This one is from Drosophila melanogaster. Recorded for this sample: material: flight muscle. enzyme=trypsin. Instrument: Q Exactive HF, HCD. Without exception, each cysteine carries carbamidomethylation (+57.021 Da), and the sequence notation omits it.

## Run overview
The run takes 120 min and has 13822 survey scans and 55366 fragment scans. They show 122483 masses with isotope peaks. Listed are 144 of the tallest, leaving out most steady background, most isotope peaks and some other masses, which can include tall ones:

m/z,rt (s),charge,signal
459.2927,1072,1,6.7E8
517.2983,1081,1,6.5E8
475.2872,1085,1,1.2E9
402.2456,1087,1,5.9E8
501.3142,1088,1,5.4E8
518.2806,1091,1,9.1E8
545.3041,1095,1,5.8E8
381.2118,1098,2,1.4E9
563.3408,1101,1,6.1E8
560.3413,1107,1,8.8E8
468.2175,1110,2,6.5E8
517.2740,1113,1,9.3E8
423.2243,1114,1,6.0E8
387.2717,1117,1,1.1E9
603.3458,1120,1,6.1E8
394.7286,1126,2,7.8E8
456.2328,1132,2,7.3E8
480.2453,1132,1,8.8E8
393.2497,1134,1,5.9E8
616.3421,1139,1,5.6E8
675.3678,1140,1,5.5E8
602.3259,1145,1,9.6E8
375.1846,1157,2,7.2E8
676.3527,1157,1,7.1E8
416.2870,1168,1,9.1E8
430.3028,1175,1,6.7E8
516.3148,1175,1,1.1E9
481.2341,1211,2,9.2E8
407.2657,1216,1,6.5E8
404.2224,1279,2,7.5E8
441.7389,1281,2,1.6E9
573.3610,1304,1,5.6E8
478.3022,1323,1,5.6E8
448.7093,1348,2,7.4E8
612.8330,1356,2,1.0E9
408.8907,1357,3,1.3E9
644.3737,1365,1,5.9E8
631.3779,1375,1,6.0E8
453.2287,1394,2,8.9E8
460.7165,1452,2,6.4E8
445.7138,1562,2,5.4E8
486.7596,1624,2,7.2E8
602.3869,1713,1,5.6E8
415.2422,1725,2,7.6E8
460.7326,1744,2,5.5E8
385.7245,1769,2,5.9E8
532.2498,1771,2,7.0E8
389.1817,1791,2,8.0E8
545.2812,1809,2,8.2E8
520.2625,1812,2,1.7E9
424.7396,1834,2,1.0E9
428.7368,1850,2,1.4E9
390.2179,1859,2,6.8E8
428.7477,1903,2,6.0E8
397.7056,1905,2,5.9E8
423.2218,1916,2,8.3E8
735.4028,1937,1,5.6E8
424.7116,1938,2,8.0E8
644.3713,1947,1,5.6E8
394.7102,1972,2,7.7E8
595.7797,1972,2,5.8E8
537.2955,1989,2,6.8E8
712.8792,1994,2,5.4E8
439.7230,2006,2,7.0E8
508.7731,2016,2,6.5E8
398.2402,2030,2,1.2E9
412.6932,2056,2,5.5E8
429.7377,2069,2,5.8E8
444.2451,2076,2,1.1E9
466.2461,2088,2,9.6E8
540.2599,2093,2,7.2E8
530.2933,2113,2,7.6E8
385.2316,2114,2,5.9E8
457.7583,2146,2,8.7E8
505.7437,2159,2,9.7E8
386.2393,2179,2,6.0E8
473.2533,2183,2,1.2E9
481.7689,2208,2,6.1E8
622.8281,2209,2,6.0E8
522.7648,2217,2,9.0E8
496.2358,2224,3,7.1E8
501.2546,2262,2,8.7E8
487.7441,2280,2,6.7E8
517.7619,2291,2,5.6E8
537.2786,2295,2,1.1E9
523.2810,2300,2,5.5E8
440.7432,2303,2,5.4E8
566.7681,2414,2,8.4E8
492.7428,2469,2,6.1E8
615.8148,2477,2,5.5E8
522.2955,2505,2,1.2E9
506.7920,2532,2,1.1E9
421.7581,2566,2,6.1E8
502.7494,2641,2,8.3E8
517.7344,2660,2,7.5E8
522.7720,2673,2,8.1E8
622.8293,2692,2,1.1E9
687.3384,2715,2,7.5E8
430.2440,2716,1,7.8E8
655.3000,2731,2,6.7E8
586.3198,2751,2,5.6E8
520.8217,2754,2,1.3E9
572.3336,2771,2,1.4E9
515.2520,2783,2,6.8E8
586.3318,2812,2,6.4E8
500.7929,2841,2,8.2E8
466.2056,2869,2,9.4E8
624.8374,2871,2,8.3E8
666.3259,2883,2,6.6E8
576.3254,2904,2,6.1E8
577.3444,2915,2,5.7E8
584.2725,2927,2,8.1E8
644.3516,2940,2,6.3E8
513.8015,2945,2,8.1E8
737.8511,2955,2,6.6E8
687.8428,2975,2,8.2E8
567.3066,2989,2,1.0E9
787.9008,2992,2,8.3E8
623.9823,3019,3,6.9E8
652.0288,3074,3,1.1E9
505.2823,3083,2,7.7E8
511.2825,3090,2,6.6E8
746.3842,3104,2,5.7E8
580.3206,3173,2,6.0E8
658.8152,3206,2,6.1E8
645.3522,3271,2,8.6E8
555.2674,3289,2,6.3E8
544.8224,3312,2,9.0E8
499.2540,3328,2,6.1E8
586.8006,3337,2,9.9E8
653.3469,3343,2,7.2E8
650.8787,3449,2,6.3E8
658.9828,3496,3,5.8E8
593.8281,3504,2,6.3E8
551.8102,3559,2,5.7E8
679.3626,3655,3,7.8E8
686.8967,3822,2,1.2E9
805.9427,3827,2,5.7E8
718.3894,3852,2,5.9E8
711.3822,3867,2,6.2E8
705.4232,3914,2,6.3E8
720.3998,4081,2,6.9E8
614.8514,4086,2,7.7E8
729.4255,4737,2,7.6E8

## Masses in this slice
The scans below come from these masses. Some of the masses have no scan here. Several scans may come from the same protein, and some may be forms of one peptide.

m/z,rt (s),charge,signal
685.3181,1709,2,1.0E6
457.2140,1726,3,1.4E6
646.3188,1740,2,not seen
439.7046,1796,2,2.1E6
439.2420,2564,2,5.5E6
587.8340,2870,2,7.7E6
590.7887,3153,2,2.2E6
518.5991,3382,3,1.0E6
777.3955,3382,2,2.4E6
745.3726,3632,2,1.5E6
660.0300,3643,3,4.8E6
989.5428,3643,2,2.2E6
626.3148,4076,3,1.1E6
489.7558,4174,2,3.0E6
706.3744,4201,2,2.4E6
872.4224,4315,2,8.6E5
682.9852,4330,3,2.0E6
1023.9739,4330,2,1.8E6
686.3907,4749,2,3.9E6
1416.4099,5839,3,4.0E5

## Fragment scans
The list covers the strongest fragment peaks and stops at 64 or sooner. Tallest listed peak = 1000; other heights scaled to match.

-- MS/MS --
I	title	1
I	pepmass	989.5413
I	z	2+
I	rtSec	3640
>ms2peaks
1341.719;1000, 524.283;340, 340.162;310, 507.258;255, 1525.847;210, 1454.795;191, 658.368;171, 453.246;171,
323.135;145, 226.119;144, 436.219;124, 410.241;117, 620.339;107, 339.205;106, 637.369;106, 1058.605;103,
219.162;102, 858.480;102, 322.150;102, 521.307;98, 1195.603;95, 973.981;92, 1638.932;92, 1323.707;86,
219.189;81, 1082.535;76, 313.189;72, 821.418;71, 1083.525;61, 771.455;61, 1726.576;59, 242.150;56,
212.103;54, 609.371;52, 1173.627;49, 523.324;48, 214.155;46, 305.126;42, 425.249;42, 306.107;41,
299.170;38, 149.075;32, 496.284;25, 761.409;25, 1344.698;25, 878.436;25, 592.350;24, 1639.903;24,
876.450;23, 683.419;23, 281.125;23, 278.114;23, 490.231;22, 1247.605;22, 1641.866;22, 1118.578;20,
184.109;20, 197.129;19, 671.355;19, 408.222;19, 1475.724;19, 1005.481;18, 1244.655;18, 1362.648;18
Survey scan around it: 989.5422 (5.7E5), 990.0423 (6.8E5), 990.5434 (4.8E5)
Best match: NPQLALPADTVSLHGGFIK
How sure: confident
Peak identities: [(1341.719, "y13"), (524.283, "b5"), (340.162, "b3"), (507.258, "b5-17"), (1525.847, "y15"), (1454.795, "y14"), (658.368, "y6"), (453.246, "b4"), (323.135, "b3-17"), (226.119, "internal PQ"), (436.219, "b4-17"), (410.241, "internal PQLA"), (620.339, "b6-17"), (339.205, "internal PQL"), (637.369, "b6"), (1058.605, "y10"), (858.480, "y8"), (322.150, "b3-18"), (521.307, "y5"), (1638.932, "y16"), (1323.707, "y13-18"), (313.189, "internal QLA"), (771.455, "y7"), (242.150, "internal QL"), (212.103, "b2"), (609.371, "a6"), (1173.627, "y11"), (523.324, "internal PQLAL"), (214.155, "internal QL-28"), (425.249, "a4"), (184.109, "a2"), (671.355, "y13(2+)"), (1244.655, "y12")]

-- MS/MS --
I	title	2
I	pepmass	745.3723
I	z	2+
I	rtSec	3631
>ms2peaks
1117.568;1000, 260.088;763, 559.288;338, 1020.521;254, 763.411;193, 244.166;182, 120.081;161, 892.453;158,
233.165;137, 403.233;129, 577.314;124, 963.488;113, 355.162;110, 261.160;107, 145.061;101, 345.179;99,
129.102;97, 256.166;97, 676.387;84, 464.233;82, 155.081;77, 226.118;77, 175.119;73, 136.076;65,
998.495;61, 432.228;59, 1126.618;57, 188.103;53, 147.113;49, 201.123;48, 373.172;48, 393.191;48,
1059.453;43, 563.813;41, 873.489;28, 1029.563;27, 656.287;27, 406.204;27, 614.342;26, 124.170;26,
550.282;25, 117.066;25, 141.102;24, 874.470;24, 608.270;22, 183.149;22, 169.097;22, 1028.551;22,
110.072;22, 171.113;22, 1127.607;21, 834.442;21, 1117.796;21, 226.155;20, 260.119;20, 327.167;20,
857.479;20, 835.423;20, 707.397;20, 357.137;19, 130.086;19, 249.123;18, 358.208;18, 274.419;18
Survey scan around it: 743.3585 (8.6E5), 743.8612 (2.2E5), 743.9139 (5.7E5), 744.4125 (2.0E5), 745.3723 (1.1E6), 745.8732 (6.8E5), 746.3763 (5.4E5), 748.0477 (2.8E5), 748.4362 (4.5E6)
Best match: SGDLPGAESVLASMR
How sure: confident
Peak identities: [(1117.568, "y11"), (260.088, "b3"), (559.288, "y11(2+)"), (1020.521, "y10"), (763.411, "y7"), (892.453, "y8"), (577.314, "y5"), (963.488, "y9"), (355.162, "b4-18"), (145.061, "b2"), (345.179, "a4"), (676.387, "y6"), (464.233, "y4"), (155.081, "internal PG"), (226.118, "internal PGA"), (175.119, "y1"), (373.172, "b4"), (393.191, "y3"), (550.282, "y11-18(2+)"), (117.066, "a2")]

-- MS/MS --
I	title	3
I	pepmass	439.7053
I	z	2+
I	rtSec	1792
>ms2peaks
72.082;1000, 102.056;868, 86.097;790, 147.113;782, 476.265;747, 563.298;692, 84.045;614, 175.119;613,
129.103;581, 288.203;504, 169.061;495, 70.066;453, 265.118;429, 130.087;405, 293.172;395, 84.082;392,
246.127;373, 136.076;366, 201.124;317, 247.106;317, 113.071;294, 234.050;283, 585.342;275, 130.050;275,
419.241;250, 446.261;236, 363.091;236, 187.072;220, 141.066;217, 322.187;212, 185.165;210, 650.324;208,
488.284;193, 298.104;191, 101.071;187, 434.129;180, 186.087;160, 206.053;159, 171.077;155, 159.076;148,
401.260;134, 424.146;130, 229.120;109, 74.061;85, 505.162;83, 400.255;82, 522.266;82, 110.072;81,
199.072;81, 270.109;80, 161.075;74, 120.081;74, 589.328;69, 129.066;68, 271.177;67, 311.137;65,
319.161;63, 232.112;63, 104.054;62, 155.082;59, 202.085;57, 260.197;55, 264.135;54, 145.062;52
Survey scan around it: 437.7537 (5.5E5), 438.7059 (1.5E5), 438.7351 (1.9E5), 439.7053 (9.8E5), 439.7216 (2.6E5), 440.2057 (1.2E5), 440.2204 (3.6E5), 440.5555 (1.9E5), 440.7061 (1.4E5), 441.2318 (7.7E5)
Best match: EGESGMLR
How sure: confident
Peak identities: [(102.056, "a1"), (86.097, "imm L/I"), (476.265, "y4"), (563.298, "y5"), (84.045, "imm E-18"), (175.119, "y1"), (288.203, "y2"), (169.061, "b2-18"), (419.241, "y3"), (187.072, "b2"), (298.104, "b3-18"), (159.076, "a2"), (271.177, "y2-17"), (104.054, "imm M")]

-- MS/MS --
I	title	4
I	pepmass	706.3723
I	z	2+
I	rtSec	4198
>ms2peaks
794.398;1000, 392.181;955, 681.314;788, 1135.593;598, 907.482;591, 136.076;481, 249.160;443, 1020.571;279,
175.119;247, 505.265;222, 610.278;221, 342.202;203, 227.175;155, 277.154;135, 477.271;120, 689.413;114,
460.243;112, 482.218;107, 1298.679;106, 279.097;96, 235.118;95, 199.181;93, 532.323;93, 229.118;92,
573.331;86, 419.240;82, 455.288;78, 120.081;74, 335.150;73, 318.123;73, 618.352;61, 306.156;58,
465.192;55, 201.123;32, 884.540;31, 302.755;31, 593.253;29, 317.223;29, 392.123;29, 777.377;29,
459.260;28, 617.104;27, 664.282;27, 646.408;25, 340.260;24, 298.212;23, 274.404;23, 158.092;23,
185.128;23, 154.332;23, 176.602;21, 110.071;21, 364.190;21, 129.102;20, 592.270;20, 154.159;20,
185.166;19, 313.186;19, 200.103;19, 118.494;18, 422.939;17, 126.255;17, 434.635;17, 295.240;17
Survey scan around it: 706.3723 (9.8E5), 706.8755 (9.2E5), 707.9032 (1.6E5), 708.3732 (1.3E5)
Best match: IYDLLLAQFCR
How sure: confident
Peak identities: [(794.398, "y6"), (392.181, "b3"), (681.314, "y5"), (1135.593, "y9"), (907.482, "y7"), (136.076, "imm Y"), (249.160, "a2"), (1020.571, "y8"), (175.119, "y1"), (505.265, "b4"), (610.278, "y4"), (342.202, "internal DLL"), (227.175, "internal LL"), (277.154, "b2"), (477.271, "a4"), (482.218, "y3"), (279.097, "internal YD"), (199.181, "internal LL-28"), (229.118, "internal DL"), (455.288, "internal DLLL"), (120.081, "imm F"), (335.150, "y2"), (318.123, "y2-17"), (618.352, "b5"), (465.192, "y3-17"), (201.123, "internal DL-28"), (593.253, "y4-17"), (777.377, "y6-17"), (664.282, "y5-17"), (340.260, "internal LLL"), (298.212, "internal LLA"), (158.092, "y1-17"), (185.128, "internal LA"), (364.190, "a3"), (592.270, "y4-18"), (313.186, "internal LAQ"), (200.103, "internal AQ")]

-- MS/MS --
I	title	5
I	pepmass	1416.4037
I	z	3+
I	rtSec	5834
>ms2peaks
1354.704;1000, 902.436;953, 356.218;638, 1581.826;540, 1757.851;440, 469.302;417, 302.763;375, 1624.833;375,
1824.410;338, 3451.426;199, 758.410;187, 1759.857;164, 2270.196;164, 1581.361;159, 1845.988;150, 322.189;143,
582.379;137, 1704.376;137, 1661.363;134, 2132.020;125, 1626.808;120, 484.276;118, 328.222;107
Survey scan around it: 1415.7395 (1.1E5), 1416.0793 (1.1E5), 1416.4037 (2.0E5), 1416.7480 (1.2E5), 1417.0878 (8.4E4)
Best match: LLELLQESASPLGVGIEEVHFLLGSCVPELLPAQSSQER via the M+2 peak
How sure: unlikely
Runners-up: LLELLQ[+0.9840]ESASPLGVGIEEVHFLLGSCVPELLPAQSSQER via the M+1 peak - unlikely
The 1 Da shift has two readings: isotope or deamidation.
Peak identities under the best match: [(1354.704, "y12"), (902.436, "y8"), (356.218, "b3"), (1757.851, "y16"), (469.302, "b4"), (1624.833, "y30(2+)"), (484.276, "internal ELLQ"), (328.222, "a3")]

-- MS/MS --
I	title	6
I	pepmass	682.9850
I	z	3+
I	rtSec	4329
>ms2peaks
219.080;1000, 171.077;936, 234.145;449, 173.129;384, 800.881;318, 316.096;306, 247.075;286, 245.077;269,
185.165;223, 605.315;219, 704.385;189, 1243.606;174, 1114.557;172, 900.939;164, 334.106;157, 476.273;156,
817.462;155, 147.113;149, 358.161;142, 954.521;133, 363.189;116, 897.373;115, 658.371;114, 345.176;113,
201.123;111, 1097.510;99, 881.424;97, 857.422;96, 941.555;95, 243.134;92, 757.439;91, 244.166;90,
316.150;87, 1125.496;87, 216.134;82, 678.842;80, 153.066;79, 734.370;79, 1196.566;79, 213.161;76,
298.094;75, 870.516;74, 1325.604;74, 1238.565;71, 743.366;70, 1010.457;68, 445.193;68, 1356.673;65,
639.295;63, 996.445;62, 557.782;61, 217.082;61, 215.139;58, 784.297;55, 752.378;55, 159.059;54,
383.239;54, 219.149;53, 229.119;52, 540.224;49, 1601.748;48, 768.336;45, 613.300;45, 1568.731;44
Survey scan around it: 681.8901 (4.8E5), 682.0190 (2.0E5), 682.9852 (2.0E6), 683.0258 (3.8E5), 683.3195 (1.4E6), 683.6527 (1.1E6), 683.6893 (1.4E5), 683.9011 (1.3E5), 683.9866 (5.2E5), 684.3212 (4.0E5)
Best match: DMSIDELECHLVELESK
How sure: confident
Peak identities: [(219.080, "a2"), (234.145, "y2"), (173.129, "internal SI-28"), (800.881, "y13(2+)"), (316.096, "b3-18"), (247.075, "b2"), (245.077, "internal DE"), (185.165, "internal LV-28"), (605.315, "y5"), (704.385, "y6"), (1243.606, "y10"), (1114.557, "y9"), (900.939, "y15(2+)"), (334.106, "b3"), (476.273, "y4"), (817.462, "y7"), (147.113, "y1"), (358.161, "internal IDE"), (954.521, "y8"), (363.189, "y3"), (345.176, "y3-18"), (201.123, "internal SI"), (857.422, "y14(2+)"), (243.134, "internal EL"), (316.150, "internal SID"), (216.134, "y2-18"), (678.842, "y11(2+)"), (734.370, "y12-18(2+)"), (213.161, "internal LV"), (743.366, "y12(2+)"), (445.193, "internal SIDE"), (1356.673, "y11"), (557.782, "y9(2+)"), (217.082, "internal ES"), (215.139, "internal EL-28"), (229.119, "internal ID"), (540.224, "internal LECH"), (613.300, "y10-18(2+)")]

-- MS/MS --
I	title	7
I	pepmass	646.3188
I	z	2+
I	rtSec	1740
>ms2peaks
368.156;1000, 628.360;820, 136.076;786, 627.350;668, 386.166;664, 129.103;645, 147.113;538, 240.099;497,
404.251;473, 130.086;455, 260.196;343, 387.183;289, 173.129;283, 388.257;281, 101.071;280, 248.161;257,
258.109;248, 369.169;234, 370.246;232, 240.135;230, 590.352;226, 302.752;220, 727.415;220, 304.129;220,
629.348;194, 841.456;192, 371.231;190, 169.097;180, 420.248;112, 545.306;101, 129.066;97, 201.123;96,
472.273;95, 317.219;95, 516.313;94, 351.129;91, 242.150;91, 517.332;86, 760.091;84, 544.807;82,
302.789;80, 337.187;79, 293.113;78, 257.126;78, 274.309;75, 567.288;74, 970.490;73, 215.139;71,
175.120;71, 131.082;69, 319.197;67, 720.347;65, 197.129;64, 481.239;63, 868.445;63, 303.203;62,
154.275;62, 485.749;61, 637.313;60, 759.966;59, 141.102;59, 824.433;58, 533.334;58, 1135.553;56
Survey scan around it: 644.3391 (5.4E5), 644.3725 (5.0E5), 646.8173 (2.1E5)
Best match: GTYENHGLTATK
How sure: confident
Peak identities: [(136.076, "imm Y"), (129.103, "y1-18"), (147.113, "y1"), (130.086, "y1-17"), (248.161, "y2"), (590.352, "y6"), (727.415, "y7"), (304.129, "b3-18"), (841.456, "y8"), (420.248, "y4"), (516.313, "y5-17"), (567.288, "y10(2+)"), (970.490, "y9"), (131.082, "a2"), (319.197, "y3"), (485.749, "y9(2+)"), (637.313, "precursor-18(2+)"), (824.433, "y8-17"), (533.334, "y5")]

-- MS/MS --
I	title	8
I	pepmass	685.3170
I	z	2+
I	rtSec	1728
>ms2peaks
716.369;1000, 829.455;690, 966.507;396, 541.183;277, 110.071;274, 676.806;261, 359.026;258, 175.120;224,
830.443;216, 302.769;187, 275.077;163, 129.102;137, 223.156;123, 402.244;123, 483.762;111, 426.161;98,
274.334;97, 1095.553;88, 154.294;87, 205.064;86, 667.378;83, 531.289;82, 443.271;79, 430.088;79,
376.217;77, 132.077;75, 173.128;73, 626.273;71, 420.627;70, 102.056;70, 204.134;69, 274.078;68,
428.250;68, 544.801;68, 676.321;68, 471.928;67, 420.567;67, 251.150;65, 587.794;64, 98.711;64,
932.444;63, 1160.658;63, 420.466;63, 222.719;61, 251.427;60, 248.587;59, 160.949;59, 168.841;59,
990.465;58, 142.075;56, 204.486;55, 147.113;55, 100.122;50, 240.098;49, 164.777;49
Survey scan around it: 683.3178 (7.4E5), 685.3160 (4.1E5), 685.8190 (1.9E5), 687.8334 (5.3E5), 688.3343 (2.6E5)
Best match: NCEHLGQEGAVR
How sure: confident
Peak identities: [(716.369, "y7"), (829.455, "y8"), (966.507, "y9"), (541.183, "b4"), (110.071, "imm H"), (676.806, "precursor-17(2+)"), (175.120, "y1"), (275.077, "b2"), (223.156, "internal HL-28"), (402.244, "y4"), (483.762, "y9(2+)"), (1095.553, "y10"), (531.289, "y5"), (102.056, "imm E"), (676.321, "precursor-18(2+)"), (251.150, "internal HL")]

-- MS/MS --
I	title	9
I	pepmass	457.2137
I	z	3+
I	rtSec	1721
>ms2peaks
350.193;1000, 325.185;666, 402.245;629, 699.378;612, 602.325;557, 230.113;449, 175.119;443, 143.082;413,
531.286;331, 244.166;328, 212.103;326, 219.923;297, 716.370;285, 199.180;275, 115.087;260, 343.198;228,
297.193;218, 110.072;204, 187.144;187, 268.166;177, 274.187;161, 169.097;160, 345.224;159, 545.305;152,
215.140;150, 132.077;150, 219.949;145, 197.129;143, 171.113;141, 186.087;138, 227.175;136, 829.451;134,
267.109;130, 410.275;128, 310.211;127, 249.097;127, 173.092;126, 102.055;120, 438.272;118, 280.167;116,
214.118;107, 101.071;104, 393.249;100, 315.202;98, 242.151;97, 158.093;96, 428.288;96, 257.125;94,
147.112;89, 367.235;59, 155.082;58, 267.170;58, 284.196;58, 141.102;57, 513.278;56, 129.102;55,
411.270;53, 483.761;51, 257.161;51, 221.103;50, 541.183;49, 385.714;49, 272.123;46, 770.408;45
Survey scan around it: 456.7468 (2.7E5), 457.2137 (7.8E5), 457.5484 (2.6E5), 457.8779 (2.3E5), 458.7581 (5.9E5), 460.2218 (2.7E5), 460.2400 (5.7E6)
The same neutral mass as scan 8, in a different charge state and at about the same time. Shared peaks include that scan's b4, y1, y4, y5, y7, y8 and y9(2+).
Best match: NCEHLGQEGAVR
How sure: confident
Peak identities: [(402.245, "y4"), (175.119, "y1"), (531.286, "y5"), (716.370, "y7"), (110.072, "imm H"), (274.187, "y2"), (345.224, "y3"), (829.451, "y8"), (102.055, "imm E"), (101.071, "imm Q"), (158.093, "y1-17"), (513.278, "y5-18"), (483.761, "y9(2+)"), (257.161, "y2-17"), (541.183, "b4")]

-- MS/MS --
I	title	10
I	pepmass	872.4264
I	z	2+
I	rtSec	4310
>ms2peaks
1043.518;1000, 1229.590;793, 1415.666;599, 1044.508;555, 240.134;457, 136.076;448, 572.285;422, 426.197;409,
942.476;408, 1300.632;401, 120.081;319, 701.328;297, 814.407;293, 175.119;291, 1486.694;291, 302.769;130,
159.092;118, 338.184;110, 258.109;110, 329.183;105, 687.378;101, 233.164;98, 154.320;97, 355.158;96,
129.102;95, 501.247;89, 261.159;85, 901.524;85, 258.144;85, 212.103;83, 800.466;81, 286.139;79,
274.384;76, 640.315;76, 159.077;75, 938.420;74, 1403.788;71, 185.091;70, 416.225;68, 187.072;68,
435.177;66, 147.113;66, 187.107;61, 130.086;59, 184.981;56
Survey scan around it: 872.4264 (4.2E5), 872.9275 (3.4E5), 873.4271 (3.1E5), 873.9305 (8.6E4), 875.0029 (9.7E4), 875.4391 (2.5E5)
Best match: ASVADAWTQLEAYYR
How sure: probable
Peak identities: [(1043.518, "b10"), (1229.590, "y9"), (1415.666, "y11"), (240.134, "b3-18"), (136.076, "imm Y"), (572.285, "y4"), (426.197, "b5-18"), (942.476, "y7"), (1300.632, "y10"), (701.328, "b7"), (814.407, "y6"), (175.119, "y1"), (1486.694, "y12"), (159.092, "imm W"), (338.184, "y2"), (258.109, "internal ADA"), (329.183, "b4"), (501.247, "y3"), (258.144, "b3"), (286.139, "internal VAD"), (159.077, "b2"), (187.072, "internal AD"), (187.107, "internal SV")]

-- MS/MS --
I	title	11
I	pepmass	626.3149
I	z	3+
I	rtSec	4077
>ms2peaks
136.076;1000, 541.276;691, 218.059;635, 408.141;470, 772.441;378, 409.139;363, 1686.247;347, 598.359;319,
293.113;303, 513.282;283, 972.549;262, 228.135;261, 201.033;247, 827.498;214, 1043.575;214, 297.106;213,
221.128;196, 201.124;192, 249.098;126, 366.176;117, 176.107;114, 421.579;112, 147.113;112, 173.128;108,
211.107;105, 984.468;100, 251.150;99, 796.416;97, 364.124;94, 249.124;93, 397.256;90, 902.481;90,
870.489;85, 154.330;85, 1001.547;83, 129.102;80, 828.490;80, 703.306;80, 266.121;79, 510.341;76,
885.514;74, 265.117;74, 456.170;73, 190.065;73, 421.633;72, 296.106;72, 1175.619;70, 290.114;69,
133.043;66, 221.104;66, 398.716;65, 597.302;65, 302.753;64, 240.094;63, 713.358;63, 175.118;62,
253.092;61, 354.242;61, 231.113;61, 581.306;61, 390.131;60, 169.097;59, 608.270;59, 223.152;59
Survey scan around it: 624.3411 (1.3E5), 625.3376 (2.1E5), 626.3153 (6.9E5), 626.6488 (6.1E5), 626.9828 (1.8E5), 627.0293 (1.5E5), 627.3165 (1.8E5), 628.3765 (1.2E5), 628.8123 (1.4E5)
Best match: VQESAGMMASIFDLHIK
How sure: confident
Peak identities: [(772.441, "y6"), (972.549, "y8"), (228.135, "b2"), (1043.575, "y9"), (147.113, "y1"), (211.107, "b2-17"), (397.256, "y3"), (129.102, "y1-18"), (703.306, "b7"), (510.341, "y4"), (885.514, "y7")]

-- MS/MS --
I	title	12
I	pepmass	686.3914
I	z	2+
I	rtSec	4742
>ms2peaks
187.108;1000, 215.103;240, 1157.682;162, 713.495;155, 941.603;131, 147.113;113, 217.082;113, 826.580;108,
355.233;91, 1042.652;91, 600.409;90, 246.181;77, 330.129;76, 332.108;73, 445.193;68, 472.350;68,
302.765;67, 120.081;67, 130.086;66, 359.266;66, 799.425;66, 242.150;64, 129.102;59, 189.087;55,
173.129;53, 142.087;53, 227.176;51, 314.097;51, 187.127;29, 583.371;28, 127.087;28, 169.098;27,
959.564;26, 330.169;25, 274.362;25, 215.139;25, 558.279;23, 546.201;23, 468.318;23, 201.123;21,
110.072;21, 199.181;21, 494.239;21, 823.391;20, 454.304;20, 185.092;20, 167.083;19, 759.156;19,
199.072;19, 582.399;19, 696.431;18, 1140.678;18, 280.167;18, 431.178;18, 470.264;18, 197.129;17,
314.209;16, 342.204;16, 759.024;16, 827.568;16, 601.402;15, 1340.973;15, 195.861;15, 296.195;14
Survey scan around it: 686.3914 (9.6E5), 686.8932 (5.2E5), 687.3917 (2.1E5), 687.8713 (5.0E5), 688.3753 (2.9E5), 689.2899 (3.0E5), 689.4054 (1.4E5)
Best match: DVDTDLIQLLVK
How sure: confident
Peak identities: [(187.108, "a2"), (215.103, "b2"), (1157.682, "y10"), (713.495, "y6"), (941.603, "y8"), (147.113, "y1"), (217.082, "internal DT"), (826.580, "y7"), (355.233, "internal LIQ"), (1042.652, "y9"), (600.409, "y5"), (246.181, "y2"), (330.129, "b3"), (332.108, "internal DTD"), (445.193, "internal DTDL"), (472.350, "y4"), (130.086, "y1-17"), (359.266, "y3"), (242.150, "internal IQ"), (129.102, "y1-18"), (189.087, "internal DT-28"), (227.176, "internal LI"), (314.097, "internal DTD-18"), (330.169, "internal TDL"), (546.201, "b5"), (468.318, "internal LIQL"), (199.181, "internal LI-28"), (454.304, "internal QLLV"), (199.072, "internal DT-18"), (431.178, "b4"), (470.264, "internal DLIQ"), (342.204, "internal DLI")]

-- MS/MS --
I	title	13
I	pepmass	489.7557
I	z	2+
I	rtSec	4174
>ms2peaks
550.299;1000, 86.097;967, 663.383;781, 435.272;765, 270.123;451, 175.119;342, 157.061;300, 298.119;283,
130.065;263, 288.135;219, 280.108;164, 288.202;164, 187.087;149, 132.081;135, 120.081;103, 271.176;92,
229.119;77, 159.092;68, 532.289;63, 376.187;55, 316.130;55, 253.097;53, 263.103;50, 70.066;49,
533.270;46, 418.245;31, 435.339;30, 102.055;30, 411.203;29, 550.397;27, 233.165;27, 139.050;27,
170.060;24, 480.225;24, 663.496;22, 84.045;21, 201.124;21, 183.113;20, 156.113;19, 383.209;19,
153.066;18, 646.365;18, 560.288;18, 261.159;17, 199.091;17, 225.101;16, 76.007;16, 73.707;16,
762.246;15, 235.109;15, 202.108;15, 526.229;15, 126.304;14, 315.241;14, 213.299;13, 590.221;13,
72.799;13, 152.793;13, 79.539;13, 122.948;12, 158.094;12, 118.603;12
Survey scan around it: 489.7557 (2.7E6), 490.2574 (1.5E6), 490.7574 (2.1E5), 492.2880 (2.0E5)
Best match: EWLDFLR
How sure: confident
Peak identities: [(550.299, "y4"), (86.097, "imm L/I"), (663.383, "y5"), (435.272, "y3"), (175.119, "y1"), (298.119, "b2-18"), (288.135, "a2"), (288.202, "y2"), (120.081, "imm F"), (271.176, "y2-17"), (229.119, "internal LD"), (159.092, "imm W"), (532.289, "y4-18"), (376.187, "internal LDF"), (316.130, "b2"), (263.103, "internal DF"), (533.270, "y4-17"), (418.245, "y3-17"), (102.055, "a1"), (411.203, "b3-18"), (233.165, "internal FL-28"), (84.045, "imm E-18"), (201.124, "internal LD-28"), (261.159, "internal FL"), (235.109, "internal DF-28"), (526.229, "b4-18"), (158.094, "y1-17")]

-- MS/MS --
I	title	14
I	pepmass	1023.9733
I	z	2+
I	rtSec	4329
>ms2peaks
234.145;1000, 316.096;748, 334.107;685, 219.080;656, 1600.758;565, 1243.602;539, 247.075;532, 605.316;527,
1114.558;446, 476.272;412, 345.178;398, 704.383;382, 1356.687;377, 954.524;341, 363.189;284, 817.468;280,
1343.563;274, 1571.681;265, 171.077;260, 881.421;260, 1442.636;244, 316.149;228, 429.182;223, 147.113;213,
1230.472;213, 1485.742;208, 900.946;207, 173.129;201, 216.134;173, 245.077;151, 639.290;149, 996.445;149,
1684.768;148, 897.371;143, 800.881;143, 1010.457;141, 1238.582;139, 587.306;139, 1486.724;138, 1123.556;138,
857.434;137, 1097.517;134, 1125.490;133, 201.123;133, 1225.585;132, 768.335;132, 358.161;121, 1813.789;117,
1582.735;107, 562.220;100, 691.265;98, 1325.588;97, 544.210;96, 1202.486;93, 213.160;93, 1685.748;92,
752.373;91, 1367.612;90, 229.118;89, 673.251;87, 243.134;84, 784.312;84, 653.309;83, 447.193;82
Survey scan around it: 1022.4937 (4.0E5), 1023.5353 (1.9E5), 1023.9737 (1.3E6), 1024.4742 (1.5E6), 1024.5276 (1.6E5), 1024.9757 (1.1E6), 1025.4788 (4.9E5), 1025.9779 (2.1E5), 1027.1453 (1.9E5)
The same neutral mass as scan 6, in a different charge state and at about the same time. The peaks in common include scan 6's y6, y7, y8, y9, y10, y11, y13(2+) and y15(2+).
Best match: DMSIDELECHLVELESK
How sure: confident
Peak identities: [(234.145, "y2"), (316.096, "b3-18"), (334.107, "b3"), (219.080, "a2"), (1600.758, "y13"), (1243.602, "y10"), (247.075, "b2"), (605.316, "y5"), (1114.558, "y9"), (476.272, "y4"), (345.178, "y3-18"), (704.383, "y6"), (1356.687, "y11"), (954.524, "y8"), (363.189, "y3"), (817.468, "y7"), (1343.563, "b11"), (1571.681, "b13"), (1442.636, "b12"), (316.149, "internal SID"), (429.182, "b4-18"), (147.113, "y1"), (1230.472, "b10"), (1485.742, "y12"), (900.946, "y15(2+)"), (173.129, "internal SI-28"), (216.134, "y2-18"), (245.077, "internal DE"), (1684.768, "b14"), (800.881, "y13(2+)"), (587.306, "y5-18"), (201.123, "internal SI"), (1225.585, "y10-18"), (358.161, "internal IDE"), (1813.789, "b15"), (1582.735, "y13-18"), (562.220, "b5"), (691.265, "b6"), (544.210, "b5-18"), (1202.486, "a10"), (213.160, "internal LV"), (229.118, "internal ID"), (673.251, "b6-18"), (243.134, "internal EL"), (447.193, "b4")]

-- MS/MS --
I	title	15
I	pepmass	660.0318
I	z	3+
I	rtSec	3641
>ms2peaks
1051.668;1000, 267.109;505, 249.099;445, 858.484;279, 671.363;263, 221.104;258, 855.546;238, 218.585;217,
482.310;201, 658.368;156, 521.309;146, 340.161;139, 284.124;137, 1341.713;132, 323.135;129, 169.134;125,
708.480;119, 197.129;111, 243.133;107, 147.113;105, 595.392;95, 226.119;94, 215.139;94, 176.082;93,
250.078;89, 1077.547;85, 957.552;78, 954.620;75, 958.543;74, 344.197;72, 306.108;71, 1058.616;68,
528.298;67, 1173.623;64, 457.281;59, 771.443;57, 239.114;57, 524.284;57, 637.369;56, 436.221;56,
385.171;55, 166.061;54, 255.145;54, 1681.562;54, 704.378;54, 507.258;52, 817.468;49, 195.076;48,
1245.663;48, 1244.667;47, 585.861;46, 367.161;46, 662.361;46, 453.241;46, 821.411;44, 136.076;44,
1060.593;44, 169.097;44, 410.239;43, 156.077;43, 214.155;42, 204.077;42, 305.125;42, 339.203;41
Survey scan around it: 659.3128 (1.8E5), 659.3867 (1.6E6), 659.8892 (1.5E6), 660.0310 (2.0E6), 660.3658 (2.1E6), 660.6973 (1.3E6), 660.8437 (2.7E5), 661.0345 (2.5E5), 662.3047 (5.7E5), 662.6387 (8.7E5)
Same neutral mass as scan 1, at another charge and at about the same time. Shared peaks include scan 1's y5, y6, y7, y8, y11, y12, y13 and y13(2+).
Best match: NPQLALPADTVSLHGGFIK
How sure: confident
Peak identities: [(858.484, "y8"), (671.363, "y13(2+)"), (658.368, "y6"), (521.309, "y5"), (340.161, "b3"), (284.124, "internal PAD"), (1341.713, "y13"), (323.135, "b3-17"), (147.113, "y1"), (957.552, "y9"), (1173.623, "y11"), (771.443, "y7"), (524.284, "b5"), (637.369, "b6"), (436.221, "b4-17"), (385.171, "internal PADT"), (507.258, "b5-17"), (195.076, "b2-17"), (1245.663, "y12 iso1"), (1244.667, "y12"), (662.361, "y13-18(2+)"), (453.241, "b4"), (410.239, "internal PQLA"), (339.203, "internal PQL")]
Another precursor seems to contribute: EHPVFLLPLPR (2+, m/z 659.39): b2 267.109, y4 482.310, y5 595.392, y6 708.480, y7 855.546, y8 954.620, y9 1051.668

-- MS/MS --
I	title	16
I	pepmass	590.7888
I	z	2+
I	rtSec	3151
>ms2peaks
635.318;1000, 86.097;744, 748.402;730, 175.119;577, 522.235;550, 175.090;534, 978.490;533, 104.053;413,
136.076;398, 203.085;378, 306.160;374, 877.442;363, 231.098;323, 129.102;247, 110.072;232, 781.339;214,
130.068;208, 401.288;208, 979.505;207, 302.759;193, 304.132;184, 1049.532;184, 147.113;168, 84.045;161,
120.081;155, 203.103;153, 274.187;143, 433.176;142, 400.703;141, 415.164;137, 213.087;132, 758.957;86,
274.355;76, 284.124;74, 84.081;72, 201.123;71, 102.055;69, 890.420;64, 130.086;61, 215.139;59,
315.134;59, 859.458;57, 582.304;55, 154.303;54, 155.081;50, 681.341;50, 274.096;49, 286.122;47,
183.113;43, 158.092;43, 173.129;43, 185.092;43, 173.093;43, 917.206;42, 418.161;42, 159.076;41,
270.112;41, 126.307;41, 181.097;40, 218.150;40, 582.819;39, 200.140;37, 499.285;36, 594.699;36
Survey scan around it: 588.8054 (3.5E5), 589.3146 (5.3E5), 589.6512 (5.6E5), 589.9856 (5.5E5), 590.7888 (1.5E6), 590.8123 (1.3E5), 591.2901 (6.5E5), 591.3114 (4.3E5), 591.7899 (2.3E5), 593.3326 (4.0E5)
Best match: MATEILSEMR
How sure: confident
Peak identities: [(635.318, "y5"), (86.097, "imm L/I"), (748.402, "y6"), (175.119, "y1"), (522.235, "y4"), (175.090, "a2"), (978.490, "y8"), (104.053, "imm M"), (203.085, "b2"), (306.160, "y2"), (877.442, "y7"), (231.098, "internal TE"), (304.132, "b3"), (1049.532, "y9"), (84.045, "imm E-18"), (203.103, "internal TE-28"), (433.176, "b4"), (415.164, "b4-18"), (213.087, "internal TE-18"), (201.123, "internal LS"), (102.055, "imm E"), (155.081, "internal AT-18"), (286.122, "b3-18"), (183.113, "internal LS-18"), (158.092, "y1-17"), (173.129, "internal LS-28"), (173.093, "internal AT")]

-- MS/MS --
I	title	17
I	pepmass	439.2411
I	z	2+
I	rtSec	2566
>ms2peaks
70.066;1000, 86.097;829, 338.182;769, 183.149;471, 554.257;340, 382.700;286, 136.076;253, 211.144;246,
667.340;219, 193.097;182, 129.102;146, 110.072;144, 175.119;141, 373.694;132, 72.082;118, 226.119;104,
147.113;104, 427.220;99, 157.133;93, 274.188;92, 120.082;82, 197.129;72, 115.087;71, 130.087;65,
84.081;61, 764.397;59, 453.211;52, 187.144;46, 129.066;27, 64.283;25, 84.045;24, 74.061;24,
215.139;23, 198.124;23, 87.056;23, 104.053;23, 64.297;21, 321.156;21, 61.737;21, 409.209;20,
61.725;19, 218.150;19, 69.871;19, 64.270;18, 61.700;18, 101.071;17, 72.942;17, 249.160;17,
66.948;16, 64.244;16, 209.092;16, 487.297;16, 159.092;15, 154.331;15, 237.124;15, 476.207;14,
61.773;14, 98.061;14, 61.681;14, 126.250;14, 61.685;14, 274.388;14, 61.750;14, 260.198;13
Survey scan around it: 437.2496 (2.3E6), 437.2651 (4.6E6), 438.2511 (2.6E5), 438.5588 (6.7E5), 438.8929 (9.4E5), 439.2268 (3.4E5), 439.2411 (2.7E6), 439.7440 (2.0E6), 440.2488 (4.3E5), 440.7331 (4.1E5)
Best match: LPLTDYR
How sure: confident
Peak identities: [(70.066, "imm P"), (86.097, "imm L/I"), (338.182, "y2"), (183.149, "a2"), (554.257, "y4"), (382.700, "y6(2+)"), (136.076, "imm Y"), (211.144, "b2"), (667.340, "y5"), (175.119, "y1"), (373.694, "y6-18(2+)"), (427.220, "internal PLTD"), (197.129, "internal LT-18"), (764.397, "y6"), (453.211, "y3"), (187.144, "internal LT-28"), (74.061, "imm T"), (215.139, "internal LT"), (321.156, "y2-17")]

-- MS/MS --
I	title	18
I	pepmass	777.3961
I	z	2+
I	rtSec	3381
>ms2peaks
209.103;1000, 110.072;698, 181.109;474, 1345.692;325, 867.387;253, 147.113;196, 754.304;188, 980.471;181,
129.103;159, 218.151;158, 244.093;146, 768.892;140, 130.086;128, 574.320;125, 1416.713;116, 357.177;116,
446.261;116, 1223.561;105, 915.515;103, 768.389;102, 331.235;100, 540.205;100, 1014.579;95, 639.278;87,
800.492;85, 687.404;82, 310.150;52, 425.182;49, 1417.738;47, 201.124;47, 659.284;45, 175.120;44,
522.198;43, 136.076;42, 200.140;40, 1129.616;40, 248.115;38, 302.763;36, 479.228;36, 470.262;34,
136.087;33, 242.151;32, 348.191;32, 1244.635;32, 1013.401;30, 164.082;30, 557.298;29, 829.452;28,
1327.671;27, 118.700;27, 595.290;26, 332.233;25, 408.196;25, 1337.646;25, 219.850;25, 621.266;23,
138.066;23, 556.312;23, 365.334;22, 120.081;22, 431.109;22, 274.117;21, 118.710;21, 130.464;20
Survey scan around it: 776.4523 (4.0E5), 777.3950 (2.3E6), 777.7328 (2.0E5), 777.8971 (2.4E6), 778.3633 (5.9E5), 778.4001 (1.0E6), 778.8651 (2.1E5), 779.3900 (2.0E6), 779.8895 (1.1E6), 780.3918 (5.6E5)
Best match: HATDDVDLIQDLAK
How sure: confident
Peak identities: [(209.103, "b2"), (110.072, "imm H"), (181.109, "a2"), (1345.692, "y12"), (867.387, "b8"), (147.113, "y1"), (754.304, "b7"), (980.471, "b9"), (129.103, "y1-18"), (218.151, "y2"), (244.093, "internal QD"), (768.892, "precursor-17(2+)"), (130.086, "y1-17"), (574.320, "y5"), (1416.713, "y13"), (357.177, "internal IQD"), (446.261, "y4"), (1223.561, "b11"), (915.515, "y8"), (768.389, "precursor-18(2+)"), (331.235, "y3"), (540.205, "b5"), (1014.579, "y9"), (639.278, "b6"), (800.492, "y7"), (687.404, "y6"), (310.150, "b3"), (425.182, "b4"), (201.124, "y2-17"), (522.198, "b5-18"), (200.140, "y2-18"), (1129.616, "y10"), (470.262, "internal DLIQ"), (242.151, "internal IQ"), (1244.635, "y11"), (557.298, "y5-17"), (1327.671, "y12-18"), (621.266, "b6-18"), (556.312, "y5-18")]

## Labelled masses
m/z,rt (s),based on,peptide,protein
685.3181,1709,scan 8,NCEHLGQEGAVR,MIP04818p (C3KGM3)
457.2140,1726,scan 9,NCEHLGQEGAVR,MIP04818p (C3KGM3)
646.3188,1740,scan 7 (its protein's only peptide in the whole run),GTYENHGLTATK,crq (rests on one peptide)
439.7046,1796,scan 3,EGESGMLR,MIP04818p (C3KGM3)
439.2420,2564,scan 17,LPLTDYR,MIP04818p (C3KGM3)
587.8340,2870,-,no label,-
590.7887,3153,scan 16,MATEILSEMR,MIP04818p (C3KGM3)
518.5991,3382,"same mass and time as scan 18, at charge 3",HATDDVDLIQDLAK,MIP04818p (C3KGM3)
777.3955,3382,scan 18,HATDDVDLIQDLAK,MIP04818p (C3KGM3)
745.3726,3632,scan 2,SGDLPGAESVLASMR,MIP04818p (C3KGM3)
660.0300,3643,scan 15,NPQLALPADTVSLHGGFIK,MIP04818p (C3KGM3)
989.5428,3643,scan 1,NPQLALPADTVSLHGGFIK,MIP04818p (C3KGM3)
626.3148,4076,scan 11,VQESAGMMASIFDLHIK,MIP04818p (C3KGM3)
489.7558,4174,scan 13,EWLDFLR,MIP04818p (C3KGM3)
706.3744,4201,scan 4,IYDLLLAQFCR,MIP04818p (C3KGM3)
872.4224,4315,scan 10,ASVADAWTQLEAYYR,MIP04818p (C3KGM3)
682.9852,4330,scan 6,DMSIDELECHLVELESK,MIP04818p (C3KGM3)
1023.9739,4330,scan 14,DMSIDELECHLVELESK,MIP04818p (C3KGM3)
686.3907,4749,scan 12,DVDTDLIQLLVK,MIP04818p (C3KGM3)
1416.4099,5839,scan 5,LLELLQESASPLGVGIEEVHFLLGSCVPELLPAQSSQER via the M+2 peak (only a guess),"MIP04818p (C3KGM3), if the peptide is right"

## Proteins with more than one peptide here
- Scans 1, 2, 3, 4, 6, 8, 9, 10, 11, 12, 13, 14, 15, 16, 17 and 18: 13 peptides of MIP04818p (CG14786-RA, C3KGM3). These scans cover residues 98-112, 197-203, 236-245, 266-280, 334-345, 479-486, 656-669, 676-694, 698-714, 750-766, 862-868, 998-1009 and 1030-1040 of its 1092 residues. Scan 5 may belong here too.